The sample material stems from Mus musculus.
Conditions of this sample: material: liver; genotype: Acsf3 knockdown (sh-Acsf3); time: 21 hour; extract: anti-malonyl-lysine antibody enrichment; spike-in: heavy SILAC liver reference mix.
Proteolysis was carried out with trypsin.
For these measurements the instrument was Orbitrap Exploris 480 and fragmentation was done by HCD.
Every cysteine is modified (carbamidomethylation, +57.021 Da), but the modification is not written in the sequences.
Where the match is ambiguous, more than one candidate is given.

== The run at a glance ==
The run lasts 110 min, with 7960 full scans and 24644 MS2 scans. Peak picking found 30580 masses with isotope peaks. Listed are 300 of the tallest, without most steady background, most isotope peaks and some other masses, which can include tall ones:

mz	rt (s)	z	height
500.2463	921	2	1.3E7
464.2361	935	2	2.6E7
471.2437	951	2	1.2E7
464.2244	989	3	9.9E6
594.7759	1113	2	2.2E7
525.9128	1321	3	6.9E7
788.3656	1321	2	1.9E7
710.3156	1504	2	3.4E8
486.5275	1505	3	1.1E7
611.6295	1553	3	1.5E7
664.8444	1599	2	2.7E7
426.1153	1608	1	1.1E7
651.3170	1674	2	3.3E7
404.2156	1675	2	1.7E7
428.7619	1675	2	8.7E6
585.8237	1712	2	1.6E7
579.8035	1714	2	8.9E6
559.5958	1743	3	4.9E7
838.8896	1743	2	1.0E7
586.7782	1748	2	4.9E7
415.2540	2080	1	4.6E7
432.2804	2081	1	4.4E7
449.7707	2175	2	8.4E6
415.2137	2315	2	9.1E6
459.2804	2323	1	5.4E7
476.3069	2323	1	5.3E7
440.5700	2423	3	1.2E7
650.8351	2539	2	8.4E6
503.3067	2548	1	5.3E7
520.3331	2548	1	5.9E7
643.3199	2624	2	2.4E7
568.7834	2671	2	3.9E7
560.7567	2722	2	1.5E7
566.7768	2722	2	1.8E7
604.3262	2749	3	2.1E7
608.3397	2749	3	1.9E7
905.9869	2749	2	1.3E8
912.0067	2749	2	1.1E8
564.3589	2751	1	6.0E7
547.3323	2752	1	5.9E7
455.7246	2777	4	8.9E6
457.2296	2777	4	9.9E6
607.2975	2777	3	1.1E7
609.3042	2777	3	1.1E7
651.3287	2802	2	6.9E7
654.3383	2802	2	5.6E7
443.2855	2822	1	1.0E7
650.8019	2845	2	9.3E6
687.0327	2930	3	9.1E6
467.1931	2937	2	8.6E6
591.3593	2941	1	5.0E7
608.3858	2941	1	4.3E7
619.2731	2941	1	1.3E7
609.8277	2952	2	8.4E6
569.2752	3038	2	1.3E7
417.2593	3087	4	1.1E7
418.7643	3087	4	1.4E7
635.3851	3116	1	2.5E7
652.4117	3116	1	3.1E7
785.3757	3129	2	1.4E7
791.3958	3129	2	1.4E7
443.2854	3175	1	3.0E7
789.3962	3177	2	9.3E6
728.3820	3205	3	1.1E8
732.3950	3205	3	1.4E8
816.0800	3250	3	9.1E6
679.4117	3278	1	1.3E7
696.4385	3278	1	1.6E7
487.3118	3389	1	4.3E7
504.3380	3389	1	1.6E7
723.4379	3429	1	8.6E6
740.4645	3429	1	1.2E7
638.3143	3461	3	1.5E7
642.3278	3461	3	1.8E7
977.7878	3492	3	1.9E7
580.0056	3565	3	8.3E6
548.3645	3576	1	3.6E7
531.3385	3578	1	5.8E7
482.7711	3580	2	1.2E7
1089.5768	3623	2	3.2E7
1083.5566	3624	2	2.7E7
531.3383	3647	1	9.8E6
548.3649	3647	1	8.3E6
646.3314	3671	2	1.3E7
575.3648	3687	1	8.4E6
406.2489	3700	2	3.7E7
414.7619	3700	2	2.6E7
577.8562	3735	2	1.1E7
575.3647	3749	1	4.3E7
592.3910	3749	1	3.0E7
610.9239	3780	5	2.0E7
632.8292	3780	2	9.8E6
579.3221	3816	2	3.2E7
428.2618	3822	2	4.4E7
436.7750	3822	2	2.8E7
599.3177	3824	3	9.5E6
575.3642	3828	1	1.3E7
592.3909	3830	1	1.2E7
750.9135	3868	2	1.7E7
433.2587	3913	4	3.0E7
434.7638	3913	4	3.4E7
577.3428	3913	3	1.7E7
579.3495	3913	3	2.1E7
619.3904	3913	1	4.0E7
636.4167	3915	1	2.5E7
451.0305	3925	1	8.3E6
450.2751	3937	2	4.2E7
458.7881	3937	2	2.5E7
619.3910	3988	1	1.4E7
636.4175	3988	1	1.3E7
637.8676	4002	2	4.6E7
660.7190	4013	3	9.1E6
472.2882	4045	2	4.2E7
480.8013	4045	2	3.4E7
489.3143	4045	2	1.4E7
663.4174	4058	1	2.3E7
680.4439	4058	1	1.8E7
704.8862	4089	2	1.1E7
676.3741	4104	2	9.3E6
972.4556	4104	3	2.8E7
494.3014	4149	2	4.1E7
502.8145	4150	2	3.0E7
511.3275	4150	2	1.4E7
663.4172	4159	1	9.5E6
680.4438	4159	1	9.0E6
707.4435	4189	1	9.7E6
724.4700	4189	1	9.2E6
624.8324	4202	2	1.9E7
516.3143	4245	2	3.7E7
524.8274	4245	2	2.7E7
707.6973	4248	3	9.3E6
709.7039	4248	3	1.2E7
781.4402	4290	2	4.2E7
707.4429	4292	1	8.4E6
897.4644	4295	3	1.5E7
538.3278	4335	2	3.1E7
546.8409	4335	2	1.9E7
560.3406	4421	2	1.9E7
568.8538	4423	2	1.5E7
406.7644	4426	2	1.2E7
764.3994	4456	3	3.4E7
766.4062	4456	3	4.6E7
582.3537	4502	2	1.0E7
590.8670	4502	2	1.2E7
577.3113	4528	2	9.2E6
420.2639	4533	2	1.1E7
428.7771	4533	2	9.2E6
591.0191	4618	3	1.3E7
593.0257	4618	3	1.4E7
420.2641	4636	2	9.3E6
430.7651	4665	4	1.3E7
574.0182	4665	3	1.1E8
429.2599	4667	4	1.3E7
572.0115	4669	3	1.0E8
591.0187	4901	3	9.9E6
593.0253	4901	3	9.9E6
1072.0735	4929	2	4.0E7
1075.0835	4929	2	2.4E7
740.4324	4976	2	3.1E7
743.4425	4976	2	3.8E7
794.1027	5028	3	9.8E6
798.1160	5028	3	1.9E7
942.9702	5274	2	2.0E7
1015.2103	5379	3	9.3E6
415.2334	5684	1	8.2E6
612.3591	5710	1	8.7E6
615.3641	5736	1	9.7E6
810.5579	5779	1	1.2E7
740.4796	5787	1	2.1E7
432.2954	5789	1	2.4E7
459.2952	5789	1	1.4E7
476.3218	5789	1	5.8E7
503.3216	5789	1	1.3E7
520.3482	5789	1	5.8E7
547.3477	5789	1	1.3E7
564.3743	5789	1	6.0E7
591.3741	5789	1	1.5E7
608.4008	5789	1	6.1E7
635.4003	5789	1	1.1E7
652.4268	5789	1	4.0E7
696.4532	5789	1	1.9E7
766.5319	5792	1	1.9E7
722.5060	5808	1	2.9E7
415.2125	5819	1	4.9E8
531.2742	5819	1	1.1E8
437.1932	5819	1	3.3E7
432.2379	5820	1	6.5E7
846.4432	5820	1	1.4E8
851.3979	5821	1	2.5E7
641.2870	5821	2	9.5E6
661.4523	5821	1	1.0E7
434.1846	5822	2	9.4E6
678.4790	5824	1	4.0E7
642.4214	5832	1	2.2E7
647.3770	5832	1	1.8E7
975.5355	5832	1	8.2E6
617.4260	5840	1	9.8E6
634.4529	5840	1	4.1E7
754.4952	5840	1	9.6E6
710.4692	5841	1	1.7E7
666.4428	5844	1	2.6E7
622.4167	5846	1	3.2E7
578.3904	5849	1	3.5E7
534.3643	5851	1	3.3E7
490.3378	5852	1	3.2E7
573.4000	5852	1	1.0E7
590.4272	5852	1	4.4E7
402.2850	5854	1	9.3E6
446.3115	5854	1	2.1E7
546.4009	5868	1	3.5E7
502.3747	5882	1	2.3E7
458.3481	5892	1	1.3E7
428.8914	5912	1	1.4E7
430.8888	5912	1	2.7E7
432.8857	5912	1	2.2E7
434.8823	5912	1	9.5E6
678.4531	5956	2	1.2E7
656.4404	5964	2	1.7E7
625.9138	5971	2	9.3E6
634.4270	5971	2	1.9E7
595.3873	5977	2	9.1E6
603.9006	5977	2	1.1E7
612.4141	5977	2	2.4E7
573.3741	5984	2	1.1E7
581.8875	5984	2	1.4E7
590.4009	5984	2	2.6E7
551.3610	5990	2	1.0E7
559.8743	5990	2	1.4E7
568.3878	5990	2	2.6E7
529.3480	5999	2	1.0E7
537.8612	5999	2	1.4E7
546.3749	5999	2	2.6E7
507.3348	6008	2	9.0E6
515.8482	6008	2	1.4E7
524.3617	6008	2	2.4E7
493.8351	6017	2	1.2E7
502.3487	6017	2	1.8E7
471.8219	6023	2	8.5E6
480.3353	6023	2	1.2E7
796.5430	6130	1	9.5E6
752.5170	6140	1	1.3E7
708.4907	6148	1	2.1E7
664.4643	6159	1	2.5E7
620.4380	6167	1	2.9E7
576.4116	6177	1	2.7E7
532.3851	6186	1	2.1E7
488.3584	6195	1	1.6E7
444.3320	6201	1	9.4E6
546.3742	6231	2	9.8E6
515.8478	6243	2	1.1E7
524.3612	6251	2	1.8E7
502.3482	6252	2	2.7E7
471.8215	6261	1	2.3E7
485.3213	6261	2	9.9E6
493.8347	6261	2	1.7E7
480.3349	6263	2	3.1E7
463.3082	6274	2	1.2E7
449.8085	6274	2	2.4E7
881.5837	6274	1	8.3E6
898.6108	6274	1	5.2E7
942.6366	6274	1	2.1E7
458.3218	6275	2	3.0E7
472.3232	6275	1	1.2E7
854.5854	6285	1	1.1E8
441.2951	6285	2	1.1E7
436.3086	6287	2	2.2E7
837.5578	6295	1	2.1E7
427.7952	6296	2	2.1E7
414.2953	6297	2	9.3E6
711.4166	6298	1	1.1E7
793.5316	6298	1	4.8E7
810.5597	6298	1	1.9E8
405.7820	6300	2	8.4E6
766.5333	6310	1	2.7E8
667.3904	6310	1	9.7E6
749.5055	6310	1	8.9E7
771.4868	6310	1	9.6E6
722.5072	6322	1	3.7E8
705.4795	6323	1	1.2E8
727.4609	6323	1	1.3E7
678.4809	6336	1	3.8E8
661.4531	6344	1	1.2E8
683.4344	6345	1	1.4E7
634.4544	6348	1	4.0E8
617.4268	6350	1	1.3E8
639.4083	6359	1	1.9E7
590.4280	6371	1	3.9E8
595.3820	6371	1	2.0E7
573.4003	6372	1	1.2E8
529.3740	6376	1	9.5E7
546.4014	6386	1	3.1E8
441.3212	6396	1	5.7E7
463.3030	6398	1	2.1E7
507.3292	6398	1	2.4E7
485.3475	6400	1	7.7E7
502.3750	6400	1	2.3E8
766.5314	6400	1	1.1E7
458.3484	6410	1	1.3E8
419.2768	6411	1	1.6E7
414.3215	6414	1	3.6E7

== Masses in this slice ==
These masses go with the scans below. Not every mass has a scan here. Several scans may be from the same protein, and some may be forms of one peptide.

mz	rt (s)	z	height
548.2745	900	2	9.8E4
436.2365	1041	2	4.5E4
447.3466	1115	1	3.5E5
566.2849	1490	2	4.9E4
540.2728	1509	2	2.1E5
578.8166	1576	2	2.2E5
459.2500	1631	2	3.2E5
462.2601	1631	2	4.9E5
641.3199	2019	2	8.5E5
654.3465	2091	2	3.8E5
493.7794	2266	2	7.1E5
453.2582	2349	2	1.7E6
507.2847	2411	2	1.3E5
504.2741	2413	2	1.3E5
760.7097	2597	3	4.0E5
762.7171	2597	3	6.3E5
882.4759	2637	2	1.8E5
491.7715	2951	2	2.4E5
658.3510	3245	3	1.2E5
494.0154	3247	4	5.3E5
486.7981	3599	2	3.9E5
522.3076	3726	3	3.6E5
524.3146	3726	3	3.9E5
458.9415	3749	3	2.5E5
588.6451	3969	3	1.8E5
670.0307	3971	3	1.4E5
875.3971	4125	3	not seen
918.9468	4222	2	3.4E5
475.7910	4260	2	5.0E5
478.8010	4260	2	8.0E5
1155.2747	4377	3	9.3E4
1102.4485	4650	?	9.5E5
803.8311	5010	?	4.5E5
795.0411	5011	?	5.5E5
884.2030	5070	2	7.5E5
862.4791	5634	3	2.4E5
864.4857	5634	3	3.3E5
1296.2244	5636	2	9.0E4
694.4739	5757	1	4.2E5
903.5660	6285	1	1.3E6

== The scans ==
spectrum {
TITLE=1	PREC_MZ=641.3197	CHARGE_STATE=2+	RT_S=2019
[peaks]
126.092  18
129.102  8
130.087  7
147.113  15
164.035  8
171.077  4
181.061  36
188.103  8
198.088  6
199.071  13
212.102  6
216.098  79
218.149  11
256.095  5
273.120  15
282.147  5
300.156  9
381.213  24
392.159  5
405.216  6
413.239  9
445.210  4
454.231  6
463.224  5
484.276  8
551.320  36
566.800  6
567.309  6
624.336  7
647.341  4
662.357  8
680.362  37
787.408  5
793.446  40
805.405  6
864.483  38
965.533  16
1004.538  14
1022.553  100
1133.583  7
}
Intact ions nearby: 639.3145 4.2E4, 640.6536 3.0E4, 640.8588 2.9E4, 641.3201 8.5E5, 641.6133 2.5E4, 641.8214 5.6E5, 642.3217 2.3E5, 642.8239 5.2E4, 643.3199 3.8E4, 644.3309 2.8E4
What it could be:
1) SQGTALEK(mal)YAK (0.99)
Annotation: 216.098 (b2) | 381.213 (y3) | 273.120 (b3) | 147.113 (y1) | 199.071 (b2-NH3) | 218.149 (y2) | 188.103 (a2) | 129.102 (y1-H2O) | 130.087 (y1-NH3) | 198.088 (b2-H2O) | 256.095 (b3-NH3)

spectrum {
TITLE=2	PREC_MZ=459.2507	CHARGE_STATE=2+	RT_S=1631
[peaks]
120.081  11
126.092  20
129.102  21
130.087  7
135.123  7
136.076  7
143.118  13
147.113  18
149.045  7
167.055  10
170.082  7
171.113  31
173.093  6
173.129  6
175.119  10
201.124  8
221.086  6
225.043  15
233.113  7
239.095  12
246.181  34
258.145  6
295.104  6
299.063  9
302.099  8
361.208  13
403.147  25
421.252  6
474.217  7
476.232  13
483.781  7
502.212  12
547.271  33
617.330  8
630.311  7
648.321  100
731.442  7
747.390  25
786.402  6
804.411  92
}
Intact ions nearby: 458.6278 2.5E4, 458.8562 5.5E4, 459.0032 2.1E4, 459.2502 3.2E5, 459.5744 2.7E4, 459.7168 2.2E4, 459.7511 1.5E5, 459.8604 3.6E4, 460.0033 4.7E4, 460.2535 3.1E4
What it could be:
1) LGVTADDVK (0.99)
Annotation: 648.321 (y6) | 804.411 (y8) | 246.181 (y2) | 547.271 (y5) | 171.113 (b2) | 747.390 (y7) | 403.147 (internal TADD) | 129.102 (y1-H2O) | 147.113 (y1) | 361.208 (y3) | 476.232 (y4) | 143.118 (a2) | 201.124 (internal VT) | 302.099 (internal ADD) | 130.087 (y1-NH3) | 630.311 (y6-H2O) | 786.402 (y8-H2O) | 258.145 (internal GVT) | 173.093 (internal TA) | 173.129 (internal VT-CO)

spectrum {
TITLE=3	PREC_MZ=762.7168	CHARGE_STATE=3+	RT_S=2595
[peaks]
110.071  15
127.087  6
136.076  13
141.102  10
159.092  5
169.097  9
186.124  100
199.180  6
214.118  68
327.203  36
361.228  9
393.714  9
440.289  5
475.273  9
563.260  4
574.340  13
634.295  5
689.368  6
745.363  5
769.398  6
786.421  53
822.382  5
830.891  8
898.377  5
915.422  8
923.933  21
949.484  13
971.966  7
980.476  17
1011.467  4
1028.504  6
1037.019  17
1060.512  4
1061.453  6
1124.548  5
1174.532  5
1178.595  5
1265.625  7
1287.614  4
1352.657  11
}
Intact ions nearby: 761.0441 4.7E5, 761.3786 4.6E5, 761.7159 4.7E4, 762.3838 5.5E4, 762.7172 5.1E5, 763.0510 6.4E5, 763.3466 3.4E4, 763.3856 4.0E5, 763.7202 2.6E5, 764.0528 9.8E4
What it could be:
1) NVIIWGNHSSTQYPDVNHAK(+6) (0.99)
Annotation: 186.124 (a2) | 214.118 (b2) | 786.421 (y7) | 327.203 (b3) | 923.933 (y16++) | 980.476 (y17++) | 1037.019 (y18++) | 110.071 (imm. H) | 574.340 (y5) | 136.076 (imm. Y) | 949.484 (y8) | 1352.657 (y12) | 393.714 (y7++) | 361.228 (y3) | 475.273 (y4) | 915.422 (y16-NH3++) | 830.891 (y15++) | 971.966 (y17-NH3++) | 1265.625 (y11) | 769.398 (y7-NH3) | 1028.504 (y18-NH3++) | 689.368 (y6) | 159.092 (imm. W) | 634.295 (internal PDVNHA) | 745.363 (y13++) | 440.289 (b4) | 1178.595 (y10) | 822.382 (y15-NH3++) | 563.260 (internal PDVNH) | 1060.512 (y9-NH3)

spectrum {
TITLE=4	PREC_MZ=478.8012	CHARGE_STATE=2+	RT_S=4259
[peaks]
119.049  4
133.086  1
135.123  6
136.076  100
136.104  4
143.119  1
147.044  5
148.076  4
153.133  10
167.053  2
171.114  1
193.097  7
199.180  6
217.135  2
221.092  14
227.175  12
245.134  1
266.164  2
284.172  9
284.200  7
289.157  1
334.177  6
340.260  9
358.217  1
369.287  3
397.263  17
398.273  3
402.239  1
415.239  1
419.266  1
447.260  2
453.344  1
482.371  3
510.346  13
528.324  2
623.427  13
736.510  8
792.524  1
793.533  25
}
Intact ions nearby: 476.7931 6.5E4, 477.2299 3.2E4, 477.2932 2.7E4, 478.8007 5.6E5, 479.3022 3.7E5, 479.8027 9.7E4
What it could be:
1) YGLLILMK(+6) (0.99)
Annotation: 136.076 (imm. Y) | 793.533 (y7) | 221.092 (b2) | 510.346 (y4) | 623.427 (y5) | 227.175 (internal LL) | 153.133 (y1) | 340.260 (internal LLI) | 284.172 (y2) | 736.510 (y6) | 193.097 (a2) | 199.180 (internal LL-CO) | 334.177 (b3) | 135.123 (y1-H2O) | 136.104 (y1-NH3) | 447.260 (b4) | 217.135 (internal LM-CO) | 266.164 (y2-H2O) | 453.344 (internal LLIL) | 419.266 (a4) | 171.114 (internal GL) | 245.134 (internal LM) | 358.217 (internal ILM) | 143.119 (internal GL-CO)

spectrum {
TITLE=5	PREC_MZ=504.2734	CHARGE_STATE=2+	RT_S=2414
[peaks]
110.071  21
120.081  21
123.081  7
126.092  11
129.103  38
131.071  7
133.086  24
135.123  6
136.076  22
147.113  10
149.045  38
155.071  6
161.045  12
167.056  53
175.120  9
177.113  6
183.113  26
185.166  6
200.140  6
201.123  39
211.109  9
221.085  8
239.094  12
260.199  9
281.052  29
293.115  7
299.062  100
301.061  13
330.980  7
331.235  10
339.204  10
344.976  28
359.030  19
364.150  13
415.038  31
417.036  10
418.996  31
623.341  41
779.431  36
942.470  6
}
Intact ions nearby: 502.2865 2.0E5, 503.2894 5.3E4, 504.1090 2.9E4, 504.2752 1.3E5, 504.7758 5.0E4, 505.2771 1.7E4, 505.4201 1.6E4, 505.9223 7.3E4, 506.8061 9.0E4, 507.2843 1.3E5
What it could be:
1) EVGVYEALK (0.99)
Annotation: 623.341 (y5) | 201.123 (a2) | 129.103 (y1-H2O) | 779.431 (y7) | 136.076 (imm. Y) | 364.150 (internal YEA) | 331.235 (y3) | 147.113 (y1) | 211.109 (b2-H2O) | 260.199 (y2)

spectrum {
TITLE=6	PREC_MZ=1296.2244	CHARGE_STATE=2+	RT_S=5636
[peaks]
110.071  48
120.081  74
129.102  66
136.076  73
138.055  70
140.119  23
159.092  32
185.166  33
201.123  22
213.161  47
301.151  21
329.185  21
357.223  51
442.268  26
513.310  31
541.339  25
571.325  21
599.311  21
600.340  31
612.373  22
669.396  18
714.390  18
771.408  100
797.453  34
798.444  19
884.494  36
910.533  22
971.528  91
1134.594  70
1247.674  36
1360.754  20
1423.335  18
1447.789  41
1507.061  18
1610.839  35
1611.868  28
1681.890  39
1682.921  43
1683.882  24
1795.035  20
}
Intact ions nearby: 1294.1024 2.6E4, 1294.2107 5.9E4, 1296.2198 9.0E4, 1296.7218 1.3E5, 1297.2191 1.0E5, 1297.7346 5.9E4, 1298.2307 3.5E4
What it could be:
1) VLVTGAAGQIAYSLLYSIGNGSVFGK(+6) (0.90)
Annotation: 771.408 (y8) | 971.528 (y10) | 120.081 (imm. F) | 136.076 (imm. Y) | 1134.594 (y11) | 357.223 (y3) | 213.161 (b2) | 1447.789 (y14) | 1681.890 (y16) | 884.494 (y9) | 1247.674 (y12) | 1610.839 (y15) | 797.453 (b9) | 185.166 (a2) | 600.340 (y6) | 541.339 (b6) | 201.123 (internal VT) | 910.533 (b10) | 612.373 (b7) | 301.151 (internal TGAA) | 329.185 (internal VTGA) | 1360.754 (y13) | 669.396 (b8) | 714.390 (y7)

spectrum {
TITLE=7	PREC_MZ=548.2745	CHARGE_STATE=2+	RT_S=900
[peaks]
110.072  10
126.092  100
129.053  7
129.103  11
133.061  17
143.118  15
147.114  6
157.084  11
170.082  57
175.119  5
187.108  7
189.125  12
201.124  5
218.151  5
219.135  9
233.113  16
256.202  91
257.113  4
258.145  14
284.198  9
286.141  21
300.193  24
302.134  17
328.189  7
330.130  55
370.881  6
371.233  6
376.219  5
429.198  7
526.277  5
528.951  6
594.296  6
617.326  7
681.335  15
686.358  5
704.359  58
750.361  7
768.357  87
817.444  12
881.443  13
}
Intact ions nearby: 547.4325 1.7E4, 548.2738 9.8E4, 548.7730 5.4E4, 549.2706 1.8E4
What it could be:
1) K(mal)LSSAM(ox)SAAK (0.90)
Annotation: 768.357 (y8) | 704.359 (y8-CH4SO) | 300.193 (a2) | 681.335 (y7) | 881.443 (y9) | 817.444 (y9-CH4SO) | 129.103 (y1-H2O) | 187.108 (a1) | 750.361 (y8-H2O) | 328.189 (b2) | 617.326 (y7-CH4SO) | 594.296 (y6) | 147.114 (y1) | 376.219 (y4) | 218.151 (y2) | 201.124 (y2-NH3)

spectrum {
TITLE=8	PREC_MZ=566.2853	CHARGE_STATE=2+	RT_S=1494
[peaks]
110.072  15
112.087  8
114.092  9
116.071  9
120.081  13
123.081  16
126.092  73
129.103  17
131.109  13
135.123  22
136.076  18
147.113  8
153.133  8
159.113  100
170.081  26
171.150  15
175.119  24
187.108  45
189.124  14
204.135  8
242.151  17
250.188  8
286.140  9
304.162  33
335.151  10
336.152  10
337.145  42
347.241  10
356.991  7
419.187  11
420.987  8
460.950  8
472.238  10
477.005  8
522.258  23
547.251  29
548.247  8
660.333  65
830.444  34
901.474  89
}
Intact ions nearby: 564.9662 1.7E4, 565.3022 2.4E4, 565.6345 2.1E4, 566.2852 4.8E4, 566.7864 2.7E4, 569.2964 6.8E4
What it could be:
1) SVAK(mal)LQDER (0.99)
Annotation: 159.113 (a2) | 660.333 (y5) | 187.108 (b2) | 304.162 (y2) | 547.251 (y4) | 175.119 (y1) | 419.187 (y3) | 472.238 (b4) | 112.087 (imm. R-NH3)

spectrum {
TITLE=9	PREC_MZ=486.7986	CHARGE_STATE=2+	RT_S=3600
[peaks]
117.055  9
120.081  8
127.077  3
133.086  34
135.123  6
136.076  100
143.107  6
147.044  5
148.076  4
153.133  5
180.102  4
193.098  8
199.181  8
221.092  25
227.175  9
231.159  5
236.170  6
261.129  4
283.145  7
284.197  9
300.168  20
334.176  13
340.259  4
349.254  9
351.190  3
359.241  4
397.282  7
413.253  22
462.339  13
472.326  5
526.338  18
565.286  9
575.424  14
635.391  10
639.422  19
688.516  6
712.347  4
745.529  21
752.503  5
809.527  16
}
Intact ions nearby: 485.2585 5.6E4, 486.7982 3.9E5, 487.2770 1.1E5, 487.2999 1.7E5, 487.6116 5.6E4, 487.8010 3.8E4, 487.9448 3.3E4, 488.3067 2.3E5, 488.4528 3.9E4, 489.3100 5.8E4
Compared with scan 4, this peptide measures about 15.99 Da heavier. Shared peaks include that scan's b2, b3 and y1. Moved by the same mass: that scan's y2 to 300.168, y4 to 526.338, y5 to 639.422, y6 to 752.503, y7 to 809.527.
What it could be:
1) YGLLILM(ox)K(+6) (0.99)
Annotation: 136.076 (imm. Y) | 221.092 (b2) | 413.253 (y3) | 745.529 (y7-CH4SO) | 300.168 (y2) | 639.422 (y5) | 526.338 (y4) | 809.527 (y7) | 575.424 (y5-CH4SO) | 462.339 (y4-CH4SO) | 334.176 (b3) | 284.197 (internal GLL) | 227.175 (internal LL) | 349.254 (y3-CH4SO) | 193.098 (a2) | 199.181 (internal LL-CO) | 283.145 (y2-NH3) | 397.282 (internal GLLI) | 135.123 (y1-H2O) | 236.170 (y2-CH4SO) | 752.503 (y6) | 153.133 (y1) | 340.259 (internal LLI) | 261.129 (internal LM(ox))

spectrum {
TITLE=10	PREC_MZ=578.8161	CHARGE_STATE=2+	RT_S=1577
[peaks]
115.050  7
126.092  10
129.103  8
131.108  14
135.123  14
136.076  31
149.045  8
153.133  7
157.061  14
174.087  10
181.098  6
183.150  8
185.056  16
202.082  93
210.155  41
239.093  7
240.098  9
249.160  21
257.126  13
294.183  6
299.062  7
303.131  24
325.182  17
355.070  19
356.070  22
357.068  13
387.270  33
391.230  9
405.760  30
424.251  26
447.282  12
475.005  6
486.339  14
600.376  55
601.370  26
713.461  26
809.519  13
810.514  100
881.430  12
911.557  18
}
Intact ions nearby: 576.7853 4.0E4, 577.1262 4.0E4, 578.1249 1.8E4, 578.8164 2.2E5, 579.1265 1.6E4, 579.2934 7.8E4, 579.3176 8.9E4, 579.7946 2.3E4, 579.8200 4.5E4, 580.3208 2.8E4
What it could be: unknown

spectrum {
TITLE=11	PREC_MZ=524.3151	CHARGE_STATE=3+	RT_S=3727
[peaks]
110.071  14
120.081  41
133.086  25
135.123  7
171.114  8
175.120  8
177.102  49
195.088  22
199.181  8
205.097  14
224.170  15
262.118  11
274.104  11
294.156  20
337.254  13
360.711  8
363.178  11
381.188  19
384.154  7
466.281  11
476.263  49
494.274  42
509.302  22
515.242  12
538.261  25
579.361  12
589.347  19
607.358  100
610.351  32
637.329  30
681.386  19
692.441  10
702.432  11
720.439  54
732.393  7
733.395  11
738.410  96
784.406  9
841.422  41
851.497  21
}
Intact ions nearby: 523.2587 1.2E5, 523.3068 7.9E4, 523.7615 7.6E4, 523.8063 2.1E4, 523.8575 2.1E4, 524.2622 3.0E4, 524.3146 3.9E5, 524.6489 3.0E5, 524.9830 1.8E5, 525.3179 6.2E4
What it could be:
1) GHVSIILLGATGDLAK(+6) (0.99)
Annotation: 607.358 (b6) | 738.410 (y8) | 720.439 (b7) | 476.263 (b5-H2O) | 494.274 (b5) | 610.351 (y6) | 195.088 (b2) | 509.302 (y5) | 851.497 (y9) | 294.156 (b3) | 381.188 (b4) | 589.347 (b6-H2O) | 681.386 (y7) | 224.170 (y2) | 110.071 (imm. H) | 337.254 (y3) | 579.361 (a6) | 274.104 (internal TGD) | 702.432 (b7-H2O) | 363.178 (b4-H2O) | 466.281 (a5) | 692.441 (a7) | 171.114 (internal LG) | 135.123 (y1-H2O)

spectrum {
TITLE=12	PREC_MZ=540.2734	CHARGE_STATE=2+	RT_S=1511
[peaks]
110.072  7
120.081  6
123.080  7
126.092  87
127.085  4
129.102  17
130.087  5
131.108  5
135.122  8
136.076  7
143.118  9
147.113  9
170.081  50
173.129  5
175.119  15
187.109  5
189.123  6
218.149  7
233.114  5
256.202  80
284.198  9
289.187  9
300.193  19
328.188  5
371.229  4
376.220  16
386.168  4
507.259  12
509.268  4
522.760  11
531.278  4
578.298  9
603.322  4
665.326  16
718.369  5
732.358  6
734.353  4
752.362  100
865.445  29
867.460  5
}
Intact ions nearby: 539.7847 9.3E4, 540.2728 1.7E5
Compared with scan 7, the neutral mass is about 16.00 Da lighter. Recurring here: scan 7's b2, y1, y2 and y4. Moved by the same mass: that scan's y6 to 578.298, y7 to 665.326, y8 to 752.362, y9 to 865.445.
What it could be:
1) K(mal)LSSAMSAAK (0.99)
Annotation: 752.362 (y8) | 865.445 (y9) | 300.193 (a2) | 129.102 (y1-H2O) | 376.220 (y4) | 665.326 (y7) | 507.259 (y5) | 578.298 (y6) | 147.113 (y1) | 289.187 (y3) | 218.149 (y2) | 328.188 (b2) | 130.087 (y1-NH3) | 187.109 (a1) | 734.353 (y8-H2O)

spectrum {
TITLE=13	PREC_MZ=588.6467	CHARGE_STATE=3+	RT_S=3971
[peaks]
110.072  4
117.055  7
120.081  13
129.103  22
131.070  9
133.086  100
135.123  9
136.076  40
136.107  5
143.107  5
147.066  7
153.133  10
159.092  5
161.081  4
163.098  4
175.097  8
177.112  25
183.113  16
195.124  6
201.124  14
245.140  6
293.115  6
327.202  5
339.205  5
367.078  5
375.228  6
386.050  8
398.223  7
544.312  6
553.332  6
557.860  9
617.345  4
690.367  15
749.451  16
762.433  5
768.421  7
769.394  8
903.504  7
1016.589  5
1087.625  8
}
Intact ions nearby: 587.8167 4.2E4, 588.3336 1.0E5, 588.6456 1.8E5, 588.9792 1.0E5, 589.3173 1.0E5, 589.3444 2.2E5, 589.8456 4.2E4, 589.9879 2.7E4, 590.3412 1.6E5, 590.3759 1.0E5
Against scan 5, the neutral mass is about 756.39 Da heavier. Shifted by that mass: that scan's y1 to 903.504 (y7 here), y2 to 1016.589 (y8 here), y3 to 1087.625 (y9 here).
What it could be:
1) EVGVYEALK(+6)DDSWLK(+6) (0.99)
Annotation: 136.076 (imm. Y) | 690.367 (y11++) | 201.124 (a2) | 153.133 (y1) | 135.123 (y1-H2O) | 769.394 (y6) | 1087.625 (y9) | 768.421 (y13++) | 903.504 (y7) | 544.312 (y9++) | 136.107 (y1-NH3) | 159.092 (imm. W) | 1016.589 (y8)

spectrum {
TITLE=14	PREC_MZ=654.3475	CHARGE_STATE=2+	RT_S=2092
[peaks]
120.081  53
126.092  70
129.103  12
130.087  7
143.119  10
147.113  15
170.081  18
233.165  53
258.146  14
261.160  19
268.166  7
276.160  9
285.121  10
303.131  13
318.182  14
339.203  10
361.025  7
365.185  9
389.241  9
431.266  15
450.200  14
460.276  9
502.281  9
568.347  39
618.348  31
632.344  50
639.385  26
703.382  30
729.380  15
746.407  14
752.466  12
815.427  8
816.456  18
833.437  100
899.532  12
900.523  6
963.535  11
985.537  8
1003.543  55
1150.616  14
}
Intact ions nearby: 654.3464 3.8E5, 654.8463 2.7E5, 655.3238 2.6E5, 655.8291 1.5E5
What it could be:
1) IFK(mal)SQGTALEK (0.99)
Annotation: 833.437 (y8) | 120.081 (imm. F) | 233.165 (a2) | 618.348 (y6) | 261.160 (b2) | 147.113 (y1) | 729.380 (y7-NH3) | 746.407 (y7) | 258.146 (y2-H2O) | 129.103 (y1-H2O) | 365.185 (b6-H2O++) | 460.276 (y4) | 276.160 (y2) | 389.241 (y3) | 815.427 (y8-H2O) | 130.087 (y1-NH3)

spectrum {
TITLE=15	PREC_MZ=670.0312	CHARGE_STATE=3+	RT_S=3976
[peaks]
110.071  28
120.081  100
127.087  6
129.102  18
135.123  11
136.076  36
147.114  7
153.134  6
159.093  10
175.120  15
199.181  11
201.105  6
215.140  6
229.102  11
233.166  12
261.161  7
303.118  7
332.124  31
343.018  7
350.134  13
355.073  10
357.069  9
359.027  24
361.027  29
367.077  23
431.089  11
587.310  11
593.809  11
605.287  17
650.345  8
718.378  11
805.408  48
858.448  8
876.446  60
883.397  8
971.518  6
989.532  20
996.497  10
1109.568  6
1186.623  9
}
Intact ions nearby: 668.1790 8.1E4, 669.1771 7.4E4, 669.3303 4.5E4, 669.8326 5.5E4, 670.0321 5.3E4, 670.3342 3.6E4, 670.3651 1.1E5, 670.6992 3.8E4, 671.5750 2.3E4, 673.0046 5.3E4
What it could be:
1) ATFYLLIGSANAAKPDLDK (0.90)
Annotation: 120.081 (imm. F) | 136.076 (imm. Y) | 129.102 (y1-H2O) | 593.809 (y12++) | 587.310 (y5) | 1186.623 (y12) | 650.345 (y13++) | 147.114 (y1) | 971.518 (y9)

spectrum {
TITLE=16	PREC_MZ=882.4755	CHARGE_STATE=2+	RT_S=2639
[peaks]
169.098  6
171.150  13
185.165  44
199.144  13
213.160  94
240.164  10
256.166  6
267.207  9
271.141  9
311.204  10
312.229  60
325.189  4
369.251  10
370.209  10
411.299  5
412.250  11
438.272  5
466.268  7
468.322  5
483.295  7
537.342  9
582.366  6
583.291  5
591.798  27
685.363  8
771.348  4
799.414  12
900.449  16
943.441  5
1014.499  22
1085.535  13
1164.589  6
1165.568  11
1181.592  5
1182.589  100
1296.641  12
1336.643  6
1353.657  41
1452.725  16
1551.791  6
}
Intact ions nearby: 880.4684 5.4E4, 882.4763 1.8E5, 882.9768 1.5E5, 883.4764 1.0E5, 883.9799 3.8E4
What it could be:
1) VIVVGNPANTNCLTASK(+6) (0.99)
Annotation: 1182.589 (y11) | 213.160 (b2) | 312.229 (b3) | 185.165 (a2) | 1353.657 (y13) | 591.798 (y11++) | 1014.499 (y9) | 900.449 (y8) | 1452.725 (y14) | 1085.535 (y10) | 171.150 (internal VV-CO) | 199.144 (internal VV) | 1296.641 (y12) | 799.414 (y7) | 412.250 (y4) | 1165.568 (y11-NH3) | 369.251 (internal IVVG) | 311.204 (y3) | 240.164 (y2) | 370.209 (internal VVGN) | 271.141 (internal VGN) | 685.363 (y6) | 1336.643 (y13-NH3) | 1551.791 (y15) | 582.366 (b6) | 169.098 (internal PA) | 1164.589 (y11-H2O) | 256.166 (internal VVG) | 411.299 (b4) | 468.322 (b5) | 583.291 (y11-NH3++)

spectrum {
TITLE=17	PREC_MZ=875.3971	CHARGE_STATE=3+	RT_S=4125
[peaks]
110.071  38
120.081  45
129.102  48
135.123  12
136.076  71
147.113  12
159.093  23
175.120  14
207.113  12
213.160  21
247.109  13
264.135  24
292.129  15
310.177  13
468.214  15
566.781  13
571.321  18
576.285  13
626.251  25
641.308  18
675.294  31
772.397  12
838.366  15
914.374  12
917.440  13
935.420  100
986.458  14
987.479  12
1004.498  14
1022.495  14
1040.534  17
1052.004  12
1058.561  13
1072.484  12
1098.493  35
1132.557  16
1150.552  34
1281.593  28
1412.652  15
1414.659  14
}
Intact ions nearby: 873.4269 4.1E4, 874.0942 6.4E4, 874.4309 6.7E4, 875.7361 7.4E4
What it could be:
1) AYLTVHSYSQMMLYPYSYDYK as its M+1 isotope (0.90)
Annotation: 935.420 (y7) | 136.076 (imm. Y) | 129.102 (y1-H2O) | 110.071 (imm. H) | 1098.493 (y8) | 1150.552 (b10) | 675.294 (y5) | 1281.593 (b11) | 626.251 (internal PYSYD) | 641.308 (b11++) | 1132.557 (b10-H2O) | 468.214 (y7++) | 1412.652 (b12) | 838.366 (y6) | 1022.495 (b9) | 1004.498 (b9-H2O) | 566.781 (b10-H2O++) | 310.177 (y2) | 917.440 (b8-H2O) | 147.113 (y1) | 772.397 (b7) | 207.113 (a2)

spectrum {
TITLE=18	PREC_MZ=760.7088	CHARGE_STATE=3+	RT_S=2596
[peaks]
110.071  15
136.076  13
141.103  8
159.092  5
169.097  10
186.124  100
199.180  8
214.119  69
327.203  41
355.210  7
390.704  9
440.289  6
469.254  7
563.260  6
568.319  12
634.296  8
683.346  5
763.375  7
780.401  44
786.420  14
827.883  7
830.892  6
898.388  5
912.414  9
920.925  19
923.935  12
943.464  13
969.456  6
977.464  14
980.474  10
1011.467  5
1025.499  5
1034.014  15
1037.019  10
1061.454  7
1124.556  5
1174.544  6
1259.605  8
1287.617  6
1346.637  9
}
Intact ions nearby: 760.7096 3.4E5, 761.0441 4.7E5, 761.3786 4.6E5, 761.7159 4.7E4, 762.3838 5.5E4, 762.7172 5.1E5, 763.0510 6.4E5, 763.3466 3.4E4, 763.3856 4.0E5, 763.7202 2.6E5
Compared with scan 3, this peptide measures about 6.02 Da lighter. Shared peaks include scan 3's b2, b3 and b4. Moved by the same mass: that scan's y3 to 355.210, y4 to 469.254, y5 to 568.319, y6 to 683.346, y7 to 780.401.
What it could be:
1) NVIIWGNHSSTQYPDVNHAK (0.99)
Annotation: 186.124 (a2) | 214.119 (b2) | 780.401 (y7) | 327.203 (b3) | 920.925 (y16++) | 1034.014 (y18++) | 110.071 (imm. H) | 977.464 (y17++) | 136.076 (imm. Y) | 943.464 (y8) | 568.319 (y5) | 912.414 (y16-NH3++) | 390.704 (y7++) | 1346.637 (y12) | 1259.605 (y11) | 634.296 (internal PDVNHA) | 355.210 (y3) | 827.883 (y15++) | 469.254 (y4) | 763.375 (y7-NH3) | 563.260 (internal PDVNH) | 440.289 (b4) | 159.092 (imm. W) | 683.346 (y6) | 1025.499 (y18-NH3++)

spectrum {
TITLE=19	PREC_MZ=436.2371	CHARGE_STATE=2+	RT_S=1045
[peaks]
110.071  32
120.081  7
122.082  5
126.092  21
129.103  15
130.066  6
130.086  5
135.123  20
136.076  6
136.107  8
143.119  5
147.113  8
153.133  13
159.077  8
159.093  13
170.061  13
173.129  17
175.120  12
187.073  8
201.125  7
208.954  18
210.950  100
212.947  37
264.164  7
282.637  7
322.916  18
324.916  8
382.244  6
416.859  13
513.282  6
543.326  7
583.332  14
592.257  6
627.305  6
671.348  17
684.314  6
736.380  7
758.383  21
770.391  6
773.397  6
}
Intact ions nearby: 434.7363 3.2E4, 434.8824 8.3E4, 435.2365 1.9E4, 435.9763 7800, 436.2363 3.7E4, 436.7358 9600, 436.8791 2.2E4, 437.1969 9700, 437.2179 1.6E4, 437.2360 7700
What it could be:
1) LSSAMSAAK(+6) (0.99)
Annotation: 758.383 (y8) | 135.123 (y1-H2O) | 173.129 (a2) | 671.348 (y7) | 153.133 (y1) | 136.107 (y1-NH3) | 201.125 (b2) | 513.282 (y5) | 382.244 (y4)

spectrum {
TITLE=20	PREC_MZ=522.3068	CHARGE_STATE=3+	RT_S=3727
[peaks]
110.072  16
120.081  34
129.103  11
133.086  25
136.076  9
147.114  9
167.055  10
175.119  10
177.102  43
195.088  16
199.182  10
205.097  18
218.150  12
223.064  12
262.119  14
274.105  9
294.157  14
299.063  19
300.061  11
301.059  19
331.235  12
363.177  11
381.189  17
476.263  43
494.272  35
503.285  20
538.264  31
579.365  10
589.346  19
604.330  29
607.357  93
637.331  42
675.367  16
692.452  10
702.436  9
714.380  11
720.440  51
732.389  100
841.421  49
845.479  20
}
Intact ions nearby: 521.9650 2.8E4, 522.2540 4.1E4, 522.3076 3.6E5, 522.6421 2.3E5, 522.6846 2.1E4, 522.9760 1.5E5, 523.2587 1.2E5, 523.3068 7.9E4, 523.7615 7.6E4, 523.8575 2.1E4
Compared with scan 11, the neutral mass is about 6.02 Da lighter. Recurring here: scan 11's b2, b3, b4, b5, b6 and b7. Moved by the same mass: that scan's y2 to 218.150, y3 to 331.235, y5 to 503.285, y6 to 604.330, y7 to 675.367.
What it could be:
1) GHVSIILLGATGDLAK (0.99)
Annotation: 732.389 (y8) | 607.357 (b6) | 720.440 (b7) | 476.263 (b5-H2O) | 494.272 (b5) | 604.330 (y6) | 845.479 (y9) | 503.285 (y5) | 589.346 (b6-H2O) | 381.189 (b4) | 675.367 (y7) | 110.072 (imm. H) | 195.088 (b2) | 294.157 (b3) | 218.150 (y2) | 331.235 (y3) | 714.380 (y8-H2O) | 363.177 (b4-H2O) | 129.103 (y1-H2O) | 579.365 (a6) | 692.452 (a7) | 274.105 (internal TGD) | 147.114 (y1) | 702.436 (b7-H2O)

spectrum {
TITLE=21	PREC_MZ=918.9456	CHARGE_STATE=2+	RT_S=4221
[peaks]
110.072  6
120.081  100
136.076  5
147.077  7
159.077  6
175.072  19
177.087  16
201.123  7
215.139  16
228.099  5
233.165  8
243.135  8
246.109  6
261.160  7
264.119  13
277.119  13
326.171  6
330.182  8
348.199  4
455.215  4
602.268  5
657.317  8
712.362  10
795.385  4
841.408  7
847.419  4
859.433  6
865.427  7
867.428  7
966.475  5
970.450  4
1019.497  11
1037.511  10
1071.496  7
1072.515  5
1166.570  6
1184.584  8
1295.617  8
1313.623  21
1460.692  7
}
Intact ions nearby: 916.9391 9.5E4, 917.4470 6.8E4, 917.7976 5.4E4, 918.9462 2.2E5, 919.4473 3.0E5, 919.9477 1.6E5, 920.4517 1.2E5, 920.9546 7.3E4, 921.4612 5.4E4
What it could be:
1) ELTEEK(+6)ETAFEFLSSA (0.99)
Annotation: 120.081 (imm. F) | 1313.623 (b11) | 175.072 (internal SS) | 177.087 (y2) | 215.139 (a2) | 277.119 (internal FE) | 264.119 (y3) | 1019.497 (b9-H2O) | 1037.511 (b9) | 243.135 (b2) | 657.317 (b11++) | 1295.617 (b11-H2O) | 1184.584 (b10) | 233.165 (internal FL-CO) | 865.427 (b7) | 147.077 (internal SS-CO) | 261.160 (internal FL) | 201.123 (internal LS) | 1460.692 (b12) | 1166.570 (b10-H2O) | 326.171 (b3-H2O) | 159.077 (y2-H2O) | 246.109 (y3-H2O) | 966.475 (b8) | 602.268 (b5) | 455.215 (b4-H2O) | 847.419 (b7-H2O)

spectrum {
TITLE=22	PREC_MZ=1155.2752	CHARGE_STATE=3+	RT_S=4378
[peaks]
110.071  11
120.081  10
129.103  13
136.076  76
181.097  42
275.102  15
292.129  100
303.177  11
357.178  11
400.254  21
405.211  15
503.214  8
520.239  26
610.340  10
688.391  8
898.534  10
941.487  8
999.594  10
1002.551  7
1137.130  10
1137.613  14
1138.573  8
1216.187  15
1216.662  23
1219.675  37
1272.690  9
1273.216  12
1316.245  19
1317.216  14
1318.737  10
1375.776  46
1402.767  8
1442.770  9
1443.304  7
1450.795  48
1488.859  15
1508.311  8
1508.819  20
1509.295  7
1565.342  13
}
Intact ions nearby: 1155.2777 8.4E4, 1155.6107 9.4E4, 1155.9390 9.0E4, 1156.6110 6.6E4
What it could be:
1) YQLDPTASISAK(mal)VNNSSLIGVGYTQTLRPGVK (0.90)
Annotation: 292.129 (b2) | 136.076 (imm. Y) | 1375.776 (y13) | 1219.675 (y11) | 520.239 (b4) | 400.254 (y4) | 405.211 (b3) | 1488.859 (y14) | 275.102 (b2-NH3) | 129.103 (y1-H2O) | 357.178 (internal QLD) | 1318.737 (y12) | 610.340 (y11++) | 999.594 (y9) | 898.534 (y8) | 688.391 (y13++) | 503.214 (b4-NH3) | 1002.551 (y19++)

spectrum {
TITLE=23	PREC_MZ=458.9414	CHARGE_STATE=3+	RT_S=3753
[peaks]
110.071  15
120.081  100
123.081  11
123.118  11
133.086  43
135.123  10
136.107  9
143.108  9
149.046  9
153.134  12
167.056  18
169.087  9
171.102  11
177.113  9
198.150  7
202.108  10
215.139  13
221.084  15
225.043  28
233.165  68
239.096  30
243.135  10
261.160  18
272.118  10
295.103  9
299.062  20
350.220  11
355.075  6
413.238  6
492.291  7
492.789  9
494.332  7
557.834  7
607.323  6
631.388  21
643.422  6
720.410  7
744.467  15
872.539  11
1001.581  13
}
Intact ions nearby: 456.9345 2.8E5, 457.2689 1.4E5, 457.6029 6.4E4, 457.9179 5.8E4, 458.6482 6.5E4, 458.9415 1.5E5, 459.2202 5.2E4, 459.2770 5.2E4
What it could be:
1) LFLEQIHVLEK(+6) (0.99)
Annotation: 120.081 (imm. F) | 233.165 (a2) | 631.388 (y5) | 261.160 (b2) | 110.071 (imm. H) | 744.467 (y6) | 215.139 (internal LE-CO) | 1001.581 (y8) | 153.134 (y1) | 872.539 (y7) | 350.220 (internal IHV) | 135.123 (y1-H2O) | 243.135 (internal LE) | 492.789 (y8-H2O++ isotope) | 136.107 (y1-NH3) | 492.291 (y8-H2O++) | 557.834 (y9++) | 494.332 (y4)

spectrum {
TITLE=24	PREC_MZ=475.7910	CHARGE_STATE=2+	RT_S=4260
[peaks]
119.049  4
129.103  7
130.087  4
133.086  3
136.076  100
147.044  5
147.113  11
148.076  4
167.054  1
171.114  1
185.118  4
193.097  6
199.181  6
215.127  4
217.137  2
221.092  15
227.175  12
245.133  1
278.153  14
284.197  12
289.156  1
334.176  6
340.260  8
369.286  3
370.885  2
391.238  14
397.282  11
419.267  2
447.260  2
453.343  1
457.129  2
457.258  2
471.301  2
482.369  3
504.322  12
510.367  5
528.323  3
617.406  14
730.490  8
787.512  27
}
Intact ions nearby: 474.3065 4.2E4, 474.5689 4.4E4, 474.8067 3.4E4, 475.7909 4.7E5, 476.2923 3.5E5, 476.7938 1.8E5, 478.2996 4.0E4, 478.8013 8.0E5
Compared with scan 4, the neutral mass is about 6.02 Da lighter. Shared peaks include that scan's b2, b3 and b4. Shifted by that mass: that scan's y1 to 147.113, y2 to 278.153, y4 to 504.322, y5 to 617.406, y6 to 730.490.
What it could be:
1) YGLLILMK (0.99)
Annotation: 136.076 (imm. Y) | 787.512 (y7) | 221.092 (b2) | 617.406 (y5) | 278.153 (y2) | 391.238 (y3) | 504.322 (y4) | 284.197 (internal GLL) | 227.175 (internal LL) | 397.282 (internal GLLI) | 147.113 (y1) | 340.260 (internal LLI) | 730.490 (y6) | 129.103 (y1-H2O) | 193.097 (a2) | 199.181 (internal LL-CO) | 334.176 (b3) | 130.087 (y1-NH3) | 447.260 (b4) | 471.301 (internal LILM) | 217.137 (internal LM-CO) | 419.267 (a4) | 245.133 (internal LM) | 453.343 (internal LLIL) | 171.114 (internal GL)

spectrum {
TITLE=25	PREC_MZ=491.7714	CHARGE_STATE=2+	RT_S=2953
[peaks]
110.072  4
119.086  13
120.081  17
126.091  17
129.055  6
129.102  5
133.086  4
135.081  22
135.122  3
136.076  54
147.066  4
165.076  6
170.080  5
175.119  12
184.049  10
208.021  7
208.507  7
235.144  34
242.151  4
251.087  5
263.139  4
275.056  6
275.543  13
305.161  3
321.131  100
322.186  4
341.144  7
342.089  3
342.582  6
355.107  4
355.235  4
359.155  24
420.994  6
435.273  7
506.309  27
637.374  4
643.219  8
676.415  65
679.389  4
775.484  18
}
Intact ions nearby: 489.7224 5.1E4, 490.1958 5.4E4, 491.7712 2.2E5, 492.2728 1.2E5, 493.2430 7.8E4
What it could be:
1) YVK(mal)ALFR (0.85)
Annotation: 136.076 (imm. Y) | 235.144 (a2) | 506.309 (y4) | 120.081 (imm. F) | 175.119 (y1) | 435.273 (y3) | 322.186 (y2) | 263.139 (b2) | 305.161 (y2-NH3)

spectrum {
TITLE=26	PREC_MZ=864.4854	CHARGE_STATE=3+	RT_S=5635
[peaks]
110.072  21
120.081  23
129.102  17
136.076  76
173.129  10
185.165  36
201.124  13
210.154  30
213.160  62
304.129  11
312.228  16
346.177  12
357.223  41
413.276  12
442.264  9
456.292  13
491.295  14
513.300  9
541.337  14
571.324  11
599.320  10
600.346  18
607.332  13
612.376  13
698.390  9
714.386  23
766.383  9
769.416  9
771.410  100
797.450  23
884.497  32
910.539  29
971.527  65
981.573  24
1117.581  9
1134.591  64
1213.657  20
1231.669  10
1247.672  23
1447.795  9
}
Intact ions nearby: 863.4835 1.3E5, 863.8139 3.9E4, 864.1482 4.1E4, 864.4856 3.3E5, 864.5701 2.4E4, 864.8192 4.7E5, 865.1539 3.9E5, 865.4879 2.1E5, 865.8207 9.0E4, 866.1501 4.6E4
The same neutral mass as scan 6, in a different charge state and at about the same time. Recurring here: scan 6's y6, y7, y8, y9, y10, y11, y12 and y14.
What it could be:
1) VLVTGAAGQIAYSLLYSIGNGSVFGK(+6) (0.90)
Annotation: 771.410 (y8) | 136.076 (imm. Y) | 971.527 (y10) | 1134.591 (y11) | 213.160 (b2) | 357.223 (y3) | 185.165 (a2) | 884.497 (y9) | 210.154 (y2) | 910.539 (b10) | 981.573 (b11) | 120.081 (imm. F) | 797.450 (b9) | 714.386 (y7) | 1247.672 (y12) | 1213.657 (b13-H2O) | 600.346 (y6) | 312.228 (b3) | 541.337 (b6) | 201.124 (internal VT) | 456.292 (y4) | 612.376 (b7) | 413.276 (b4) | 1231.669 (b13) | 173.129 (internal VT-CO) | 1447.795 (y14)

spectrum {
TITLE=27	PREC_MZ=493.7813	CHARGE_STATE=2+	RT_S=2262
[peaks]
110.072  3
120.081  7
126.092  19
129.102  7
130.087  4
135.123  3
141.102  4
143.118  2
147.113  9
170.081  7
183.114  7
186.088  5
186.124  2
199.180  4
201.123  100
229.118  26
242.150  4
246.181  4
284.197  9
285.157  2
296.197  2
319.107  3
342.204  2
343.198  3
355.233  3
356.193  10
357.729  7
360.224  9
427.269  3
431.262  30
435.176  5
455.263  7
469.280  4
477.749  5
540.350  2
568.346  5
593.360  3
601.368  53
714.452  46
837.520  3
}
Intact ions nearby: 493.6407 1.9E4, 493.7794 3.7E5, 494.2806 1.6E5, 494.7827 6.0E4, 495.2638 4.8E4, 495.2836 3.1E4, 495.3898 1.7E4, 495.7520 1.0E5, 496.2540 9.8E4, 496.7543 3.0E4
What it could be:
1) DLLK(mal)ANVK (0.99)
Annotation: 201.123 (a2) | 431.262 (y4) | 229.118 (b2) | 360.224 (y3) | 147.113 (y1) | 129.102 (y1-H2O) | 186.088 (internal AN) | 246.181 (y2) | 130.087 (y1-NH3) | 343.198 (y3-NH3) | 342.204 (b3) | 285.157 (internal ANV)

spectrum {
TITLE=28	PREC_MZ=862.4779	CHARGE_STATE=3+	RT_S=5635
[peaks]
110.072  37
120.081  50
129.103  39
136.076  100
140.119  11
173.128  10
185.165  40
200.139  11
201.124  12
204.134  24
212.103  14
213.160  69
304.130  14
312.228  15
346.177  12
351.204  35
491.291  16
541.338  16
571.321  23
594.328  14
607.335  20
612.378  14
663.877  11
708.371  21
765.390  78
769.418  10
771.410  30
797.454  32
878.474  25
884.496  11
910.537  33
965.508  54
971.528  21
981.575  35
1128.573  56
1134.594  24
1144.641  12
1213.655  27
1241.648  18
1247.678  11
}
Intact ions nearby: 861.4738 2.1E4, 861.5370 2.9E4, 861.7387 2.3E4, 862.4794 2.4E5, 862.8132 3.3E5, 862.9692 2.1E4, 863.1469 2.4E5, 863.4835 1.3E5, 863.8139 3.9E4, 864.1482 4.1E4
Against scan 6, the neutral mass is about 6.02 Da lighter. The peaks in common include that scan's b2, b6, b7, b9 and b10. Moved by the same mass: that scan's y3 to 351.204, y6 to 594.328, y7 to 708.371, y8 to 765.390, y9 to 878.474.
What it could be:
1) VLVTGAAGQIAYSLLYSIGNGSVFGK (0.90)
Annotation: 136.076 (imm. Y) | 765.390 (y8) | 213.160 (b2) | 1128.573 (y11) | 965.508 (y10) | 120.081 (imm. F) | 185.165 (a2) | 129.103 (y1-H2O) | 351.204 (y3) | 981.575 (b11) | 910.537 (b10) | 797.454 (b9) | 1213.655 (b13-H2O) | 878.474 (y9) | 204.134 (y2) | 708.371 (y7) | 1241.648 (y12) | 541.338 (b6) | 312.228 (b3) | 594.328 (y6) | 612.378 (b7) | 1144.641 (b12) | 346.177 (y7-NH3++) | 201.124 (internal VT) | 173.128 (internal VT-CO)

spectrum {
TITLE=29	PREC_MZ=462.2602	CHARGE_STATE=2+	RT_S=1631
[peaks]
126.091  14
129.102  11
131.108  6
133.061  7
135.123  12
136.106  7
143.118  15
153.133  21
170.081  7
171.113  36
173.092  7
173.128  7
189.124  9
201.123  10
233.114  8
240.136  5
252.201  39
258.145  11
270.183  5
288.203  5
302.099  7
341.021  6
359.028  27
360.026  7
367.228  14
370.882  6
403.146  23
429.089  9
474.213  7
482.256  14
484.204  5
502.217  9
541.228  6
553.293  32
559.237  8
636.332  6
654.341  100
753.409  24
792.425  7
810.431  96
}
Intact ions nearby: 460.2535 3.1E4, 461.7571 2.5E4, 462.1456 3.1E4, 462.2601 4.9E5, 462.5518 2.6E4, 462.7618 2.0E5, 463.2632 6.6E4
Relative to scan 2, this peptide measures about 6.02 Da heavier. The peaks in common include scan 2's b2. Moved by the same mass: scan 2's y1 to 153.133, y2 to 252.201, y3 to 367.228, y4 to 482.256, y5 to 553.293.
What it could be:
1) LGVTADDVK(+6) (0.99)
Annotation: 654.341 (y6) | 810.431 (y8) | 252.201 (y2) | 171.113 (b2) | 553.293 (y5) | 753.409 (y7) | 403.146 (internal TADD) | 153.133 (y1) | 143.118 (a2) | 482.256 (y4) | 367.228 (y3) | 135.123 (y1-H2O) | 258.145 (internal GVT) | 201.123 (internal VT) | 173.092 (internal TA) | 792.425 (y8-H2O) | 136.106 (y1-NH3) | 302.099 (internal ADD) | 173.128 (internal VT-CO) | 636.332 (y6-H2O) | 240.136 (internal GVT-H2O) | 270.183 (b3)

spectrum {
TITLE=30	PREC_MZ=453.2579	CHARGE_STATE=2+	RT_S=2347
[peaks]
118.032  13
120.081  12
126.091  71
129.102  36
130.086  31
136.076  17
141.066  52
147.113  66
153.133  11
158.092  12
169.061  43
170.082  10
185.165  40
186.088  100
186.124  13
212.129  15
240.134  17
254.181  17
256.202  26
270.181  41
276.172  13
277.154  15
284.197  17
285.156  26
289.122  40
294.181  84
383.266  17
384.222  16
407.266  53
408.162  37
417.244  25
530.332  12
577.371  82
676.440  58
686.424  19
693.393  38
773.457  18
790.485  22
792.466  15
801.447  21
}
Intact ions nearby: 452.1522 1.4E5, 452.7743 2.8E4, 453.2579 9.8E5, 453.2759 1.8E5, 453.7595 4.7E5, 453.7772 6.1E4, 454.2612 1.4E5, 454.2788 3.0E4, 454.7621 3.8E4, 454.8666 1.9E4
What it could be:
1) ANVK(mal)IFK (0.98)
Annotation: 186.088 (b2) | 294.181 (y2) | 147.113 (y1) | 407.266 (y3) | 169.061 (b2-NH3) | 129.102 (y1-H2O) | 130.086 (y1-NH3) | 285.156 (b3) | 277.154 (y2-NH3) | 276.172 (y2-H2O) | 120.081 (imm. F) | 158.092 (a2)

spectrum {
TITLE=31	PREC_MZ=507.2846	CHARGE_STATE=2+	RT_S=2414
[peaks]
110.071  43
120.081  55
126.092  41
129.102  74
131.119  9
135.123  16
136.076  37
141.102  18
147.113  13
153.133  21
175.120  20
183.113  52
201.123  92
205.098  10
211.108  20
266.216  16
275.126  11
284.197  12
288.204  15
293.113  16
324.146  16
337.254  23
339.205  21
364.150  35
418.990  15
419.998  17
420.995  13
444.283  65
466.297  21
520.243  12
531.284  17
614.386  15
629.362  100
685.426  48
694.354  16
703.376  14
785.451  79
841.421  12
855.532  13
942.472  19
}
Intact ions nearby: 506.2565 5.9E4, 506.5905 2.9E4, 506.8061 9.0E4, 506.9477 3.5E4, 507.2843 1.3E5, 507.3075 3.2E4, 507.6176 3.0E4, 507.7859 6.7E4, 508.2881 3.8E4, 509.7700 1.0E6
Compared with scan 5, the neutral mass is about 6.02 Da heavier. Moved by the same mass: scan 5's y1 to 153.133, y2 to 266.216, y3 to 337.254, y5 to 629.362, y7 to 785.451.
What it could be:
1) EVGVYEALK(+6) (0.99)
Annotation: 629.362 (y5) | 201.123 (a2) | 785.451 (y7) | 136.076 (imm. Y) | 364.150 (internal YEA) | 337.254 (y3) | 153.133 (y1) | 466.297 (y4) | 211.108 (b2-H2O) | 135.123 (y1-H2O) | 266.216 (y2)

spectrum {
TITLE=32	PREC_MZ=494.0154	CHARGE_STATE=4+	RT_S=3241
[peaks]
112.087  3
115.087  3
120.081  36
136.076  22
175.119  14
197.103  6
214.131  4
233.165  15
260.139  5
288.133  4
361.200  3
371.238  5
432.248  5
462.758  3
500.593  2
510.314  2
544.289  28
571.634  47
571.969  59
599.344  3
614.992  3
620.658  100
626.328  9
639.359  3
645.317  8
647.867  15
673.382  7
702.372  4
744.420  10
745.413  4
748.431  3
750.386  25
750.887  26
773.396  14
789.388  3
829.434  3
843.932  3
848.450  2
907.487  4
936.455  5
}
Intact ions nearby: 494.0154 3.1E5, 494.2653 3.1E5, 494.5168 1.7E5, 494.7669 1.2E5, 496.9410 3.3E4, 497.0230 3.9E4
What it could be:
1) LFGRPLSDYYAYRPVR (0.99)
Annotation: 620.658 (y15+++) | 571.969 (y14+++ isotope) | 571.634 (y14+++) | 120.081 (imm. F) | 544.289 (y8++) | 750.887 (y12++ isotope) | 750.386 (y12++) | 136.076 (imm. Y) | 233.165 (a2) | 175.119 (y1) | 744.420 (y6-NH3) | 645.317 (y10++) | 673.382 (y5-NH3) | 371.238 (y3) | 907.487 (y7-NH3) | 214.131 (internal GR) | 361.200 (internal FGR) | 462.758 (y7++) | 112.087 (imm. R-NH3) | 510.314 (y4-NH3) | 500.593 (y12+++)

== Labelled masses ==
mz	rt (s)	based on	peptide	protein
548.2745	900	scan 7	K(mal)LSSAM(ox)SAAK	Mdh1
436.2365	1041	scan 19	LSSAMSAAK(+6)	Mdh1
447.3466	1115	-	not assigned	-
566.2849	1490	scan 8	SVAK(mal)LQDER	Psma7 (or a close relative)
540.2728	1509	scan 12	K(mal)LSSAMSAAK	Mdh1
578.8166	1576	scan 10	not assigned	-
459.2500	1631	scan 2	LGVTADDVK	Mdh1
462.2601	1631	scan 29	LGVTADDVK(+6)	Mdh1
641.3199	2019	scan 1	SQGTALEK(mal)YAK	Mdh1
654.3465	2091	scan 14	IFK(mal)SQGTALEK	Mdh1
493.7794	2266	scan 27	DLLK(mal)ANVK	Mdh1
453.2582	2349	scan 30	ANVK(mal)IFK	Mdh1
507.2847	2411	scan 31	EVGVYEALK(+6)	Mdh1
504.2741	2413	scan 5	EVGVYEALK	Mdh1
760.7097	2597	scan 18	NVIIWGNHSSTQYPDVNHAK	Mdh1
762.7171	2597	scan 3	NVIIWGNHSSTQYPDVNHAK(+6)	Mdh1
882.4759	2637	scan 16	VIVVGNPANTNCLTASK(+6)	Mdh1
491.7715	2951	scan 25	YVK(mal)ALFR	Tomm70
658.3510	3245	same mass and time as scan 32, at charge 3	LFGRPLSDYYAYRPVR	H6pd
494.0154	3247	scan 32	LFGRPLSDYYAYRPVR	H6pd
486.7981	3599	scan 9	YGLLILM(ox)K(+6)	Cyp2e1
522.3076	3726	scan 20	GHVSIILLGATGDLAK	H6pd
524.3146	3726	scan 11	GHVSIILLGATGDLAK(+6)	H6pd
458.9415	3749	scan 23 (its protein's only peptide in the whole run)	LFLEQIHVLEK(+6)	Mup2 (rests on one peptide)
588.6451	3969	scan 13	EVGVYEALK(+6)DDSWLK(+6)	Mdh1
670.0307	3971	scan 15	ATFYLLIGSANAAKPDLDK	Tomm70
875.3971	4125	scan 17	AYLTVHSYSQMMLYPYSYDYK as its M+1 isotope	Cpb1
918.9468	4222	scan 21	ELTEEK(+6)ETAFEFLSSA	Mdh1
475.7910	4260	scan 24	YGLLILMK	Cyp2e1
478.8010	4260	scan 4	YGLLILMK(+6)	Cyp2e1
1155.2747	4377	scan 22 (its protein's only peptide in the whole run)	YQLDPTASISAK(mal)VNNSSLIGVGYTQTLRPGVK	Vdac2 (rests on one peptide)
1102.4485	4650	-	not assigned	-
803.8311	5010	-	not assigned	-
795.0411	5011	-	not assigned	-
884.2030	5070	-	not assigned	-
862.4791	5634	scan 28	VLVTGAAGQIAYSLLYSIGNGSVFGK	Mdh1
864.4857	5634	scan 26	VLVTGAAGQIAYSLLYSIGNGSVFGK(+6)	Mdh1
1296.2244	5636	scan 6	VLVTGAAGQIAYSLLYSIGNGSVFGK(+6)	Mdh1
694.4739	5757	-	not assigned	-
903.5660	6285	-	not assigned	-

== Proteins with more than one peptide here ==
- Scans 1, 2, 3, 5, 6, 7, 12, 13, 14, 16, 18, 19, 21, 26, 27, 28, 29, 30 and 31: 13 peptides of Malate dehydrogenase, cytoplasmic (Mdh1, P14152). These scans cover residues 7-32, 100-121, 126-142, 171-199, 206-220, 239-248 and 319-334 of its 334 residues.
- Scans 11, 20 and 32: 2 peptides of GDH/6PGL endoplasmic bifunctional protein (H6pd, Q8CFX1). These scans cover residues 21-36 and 436-451 of its 789 residues.
- Scans 15 and 25: 2 peptides of Mitochondrial import receptor subunit TOM70 (Tomm70, Q9CZW5). These scans cover residues 189-195 and 339-357 of its 611 residues.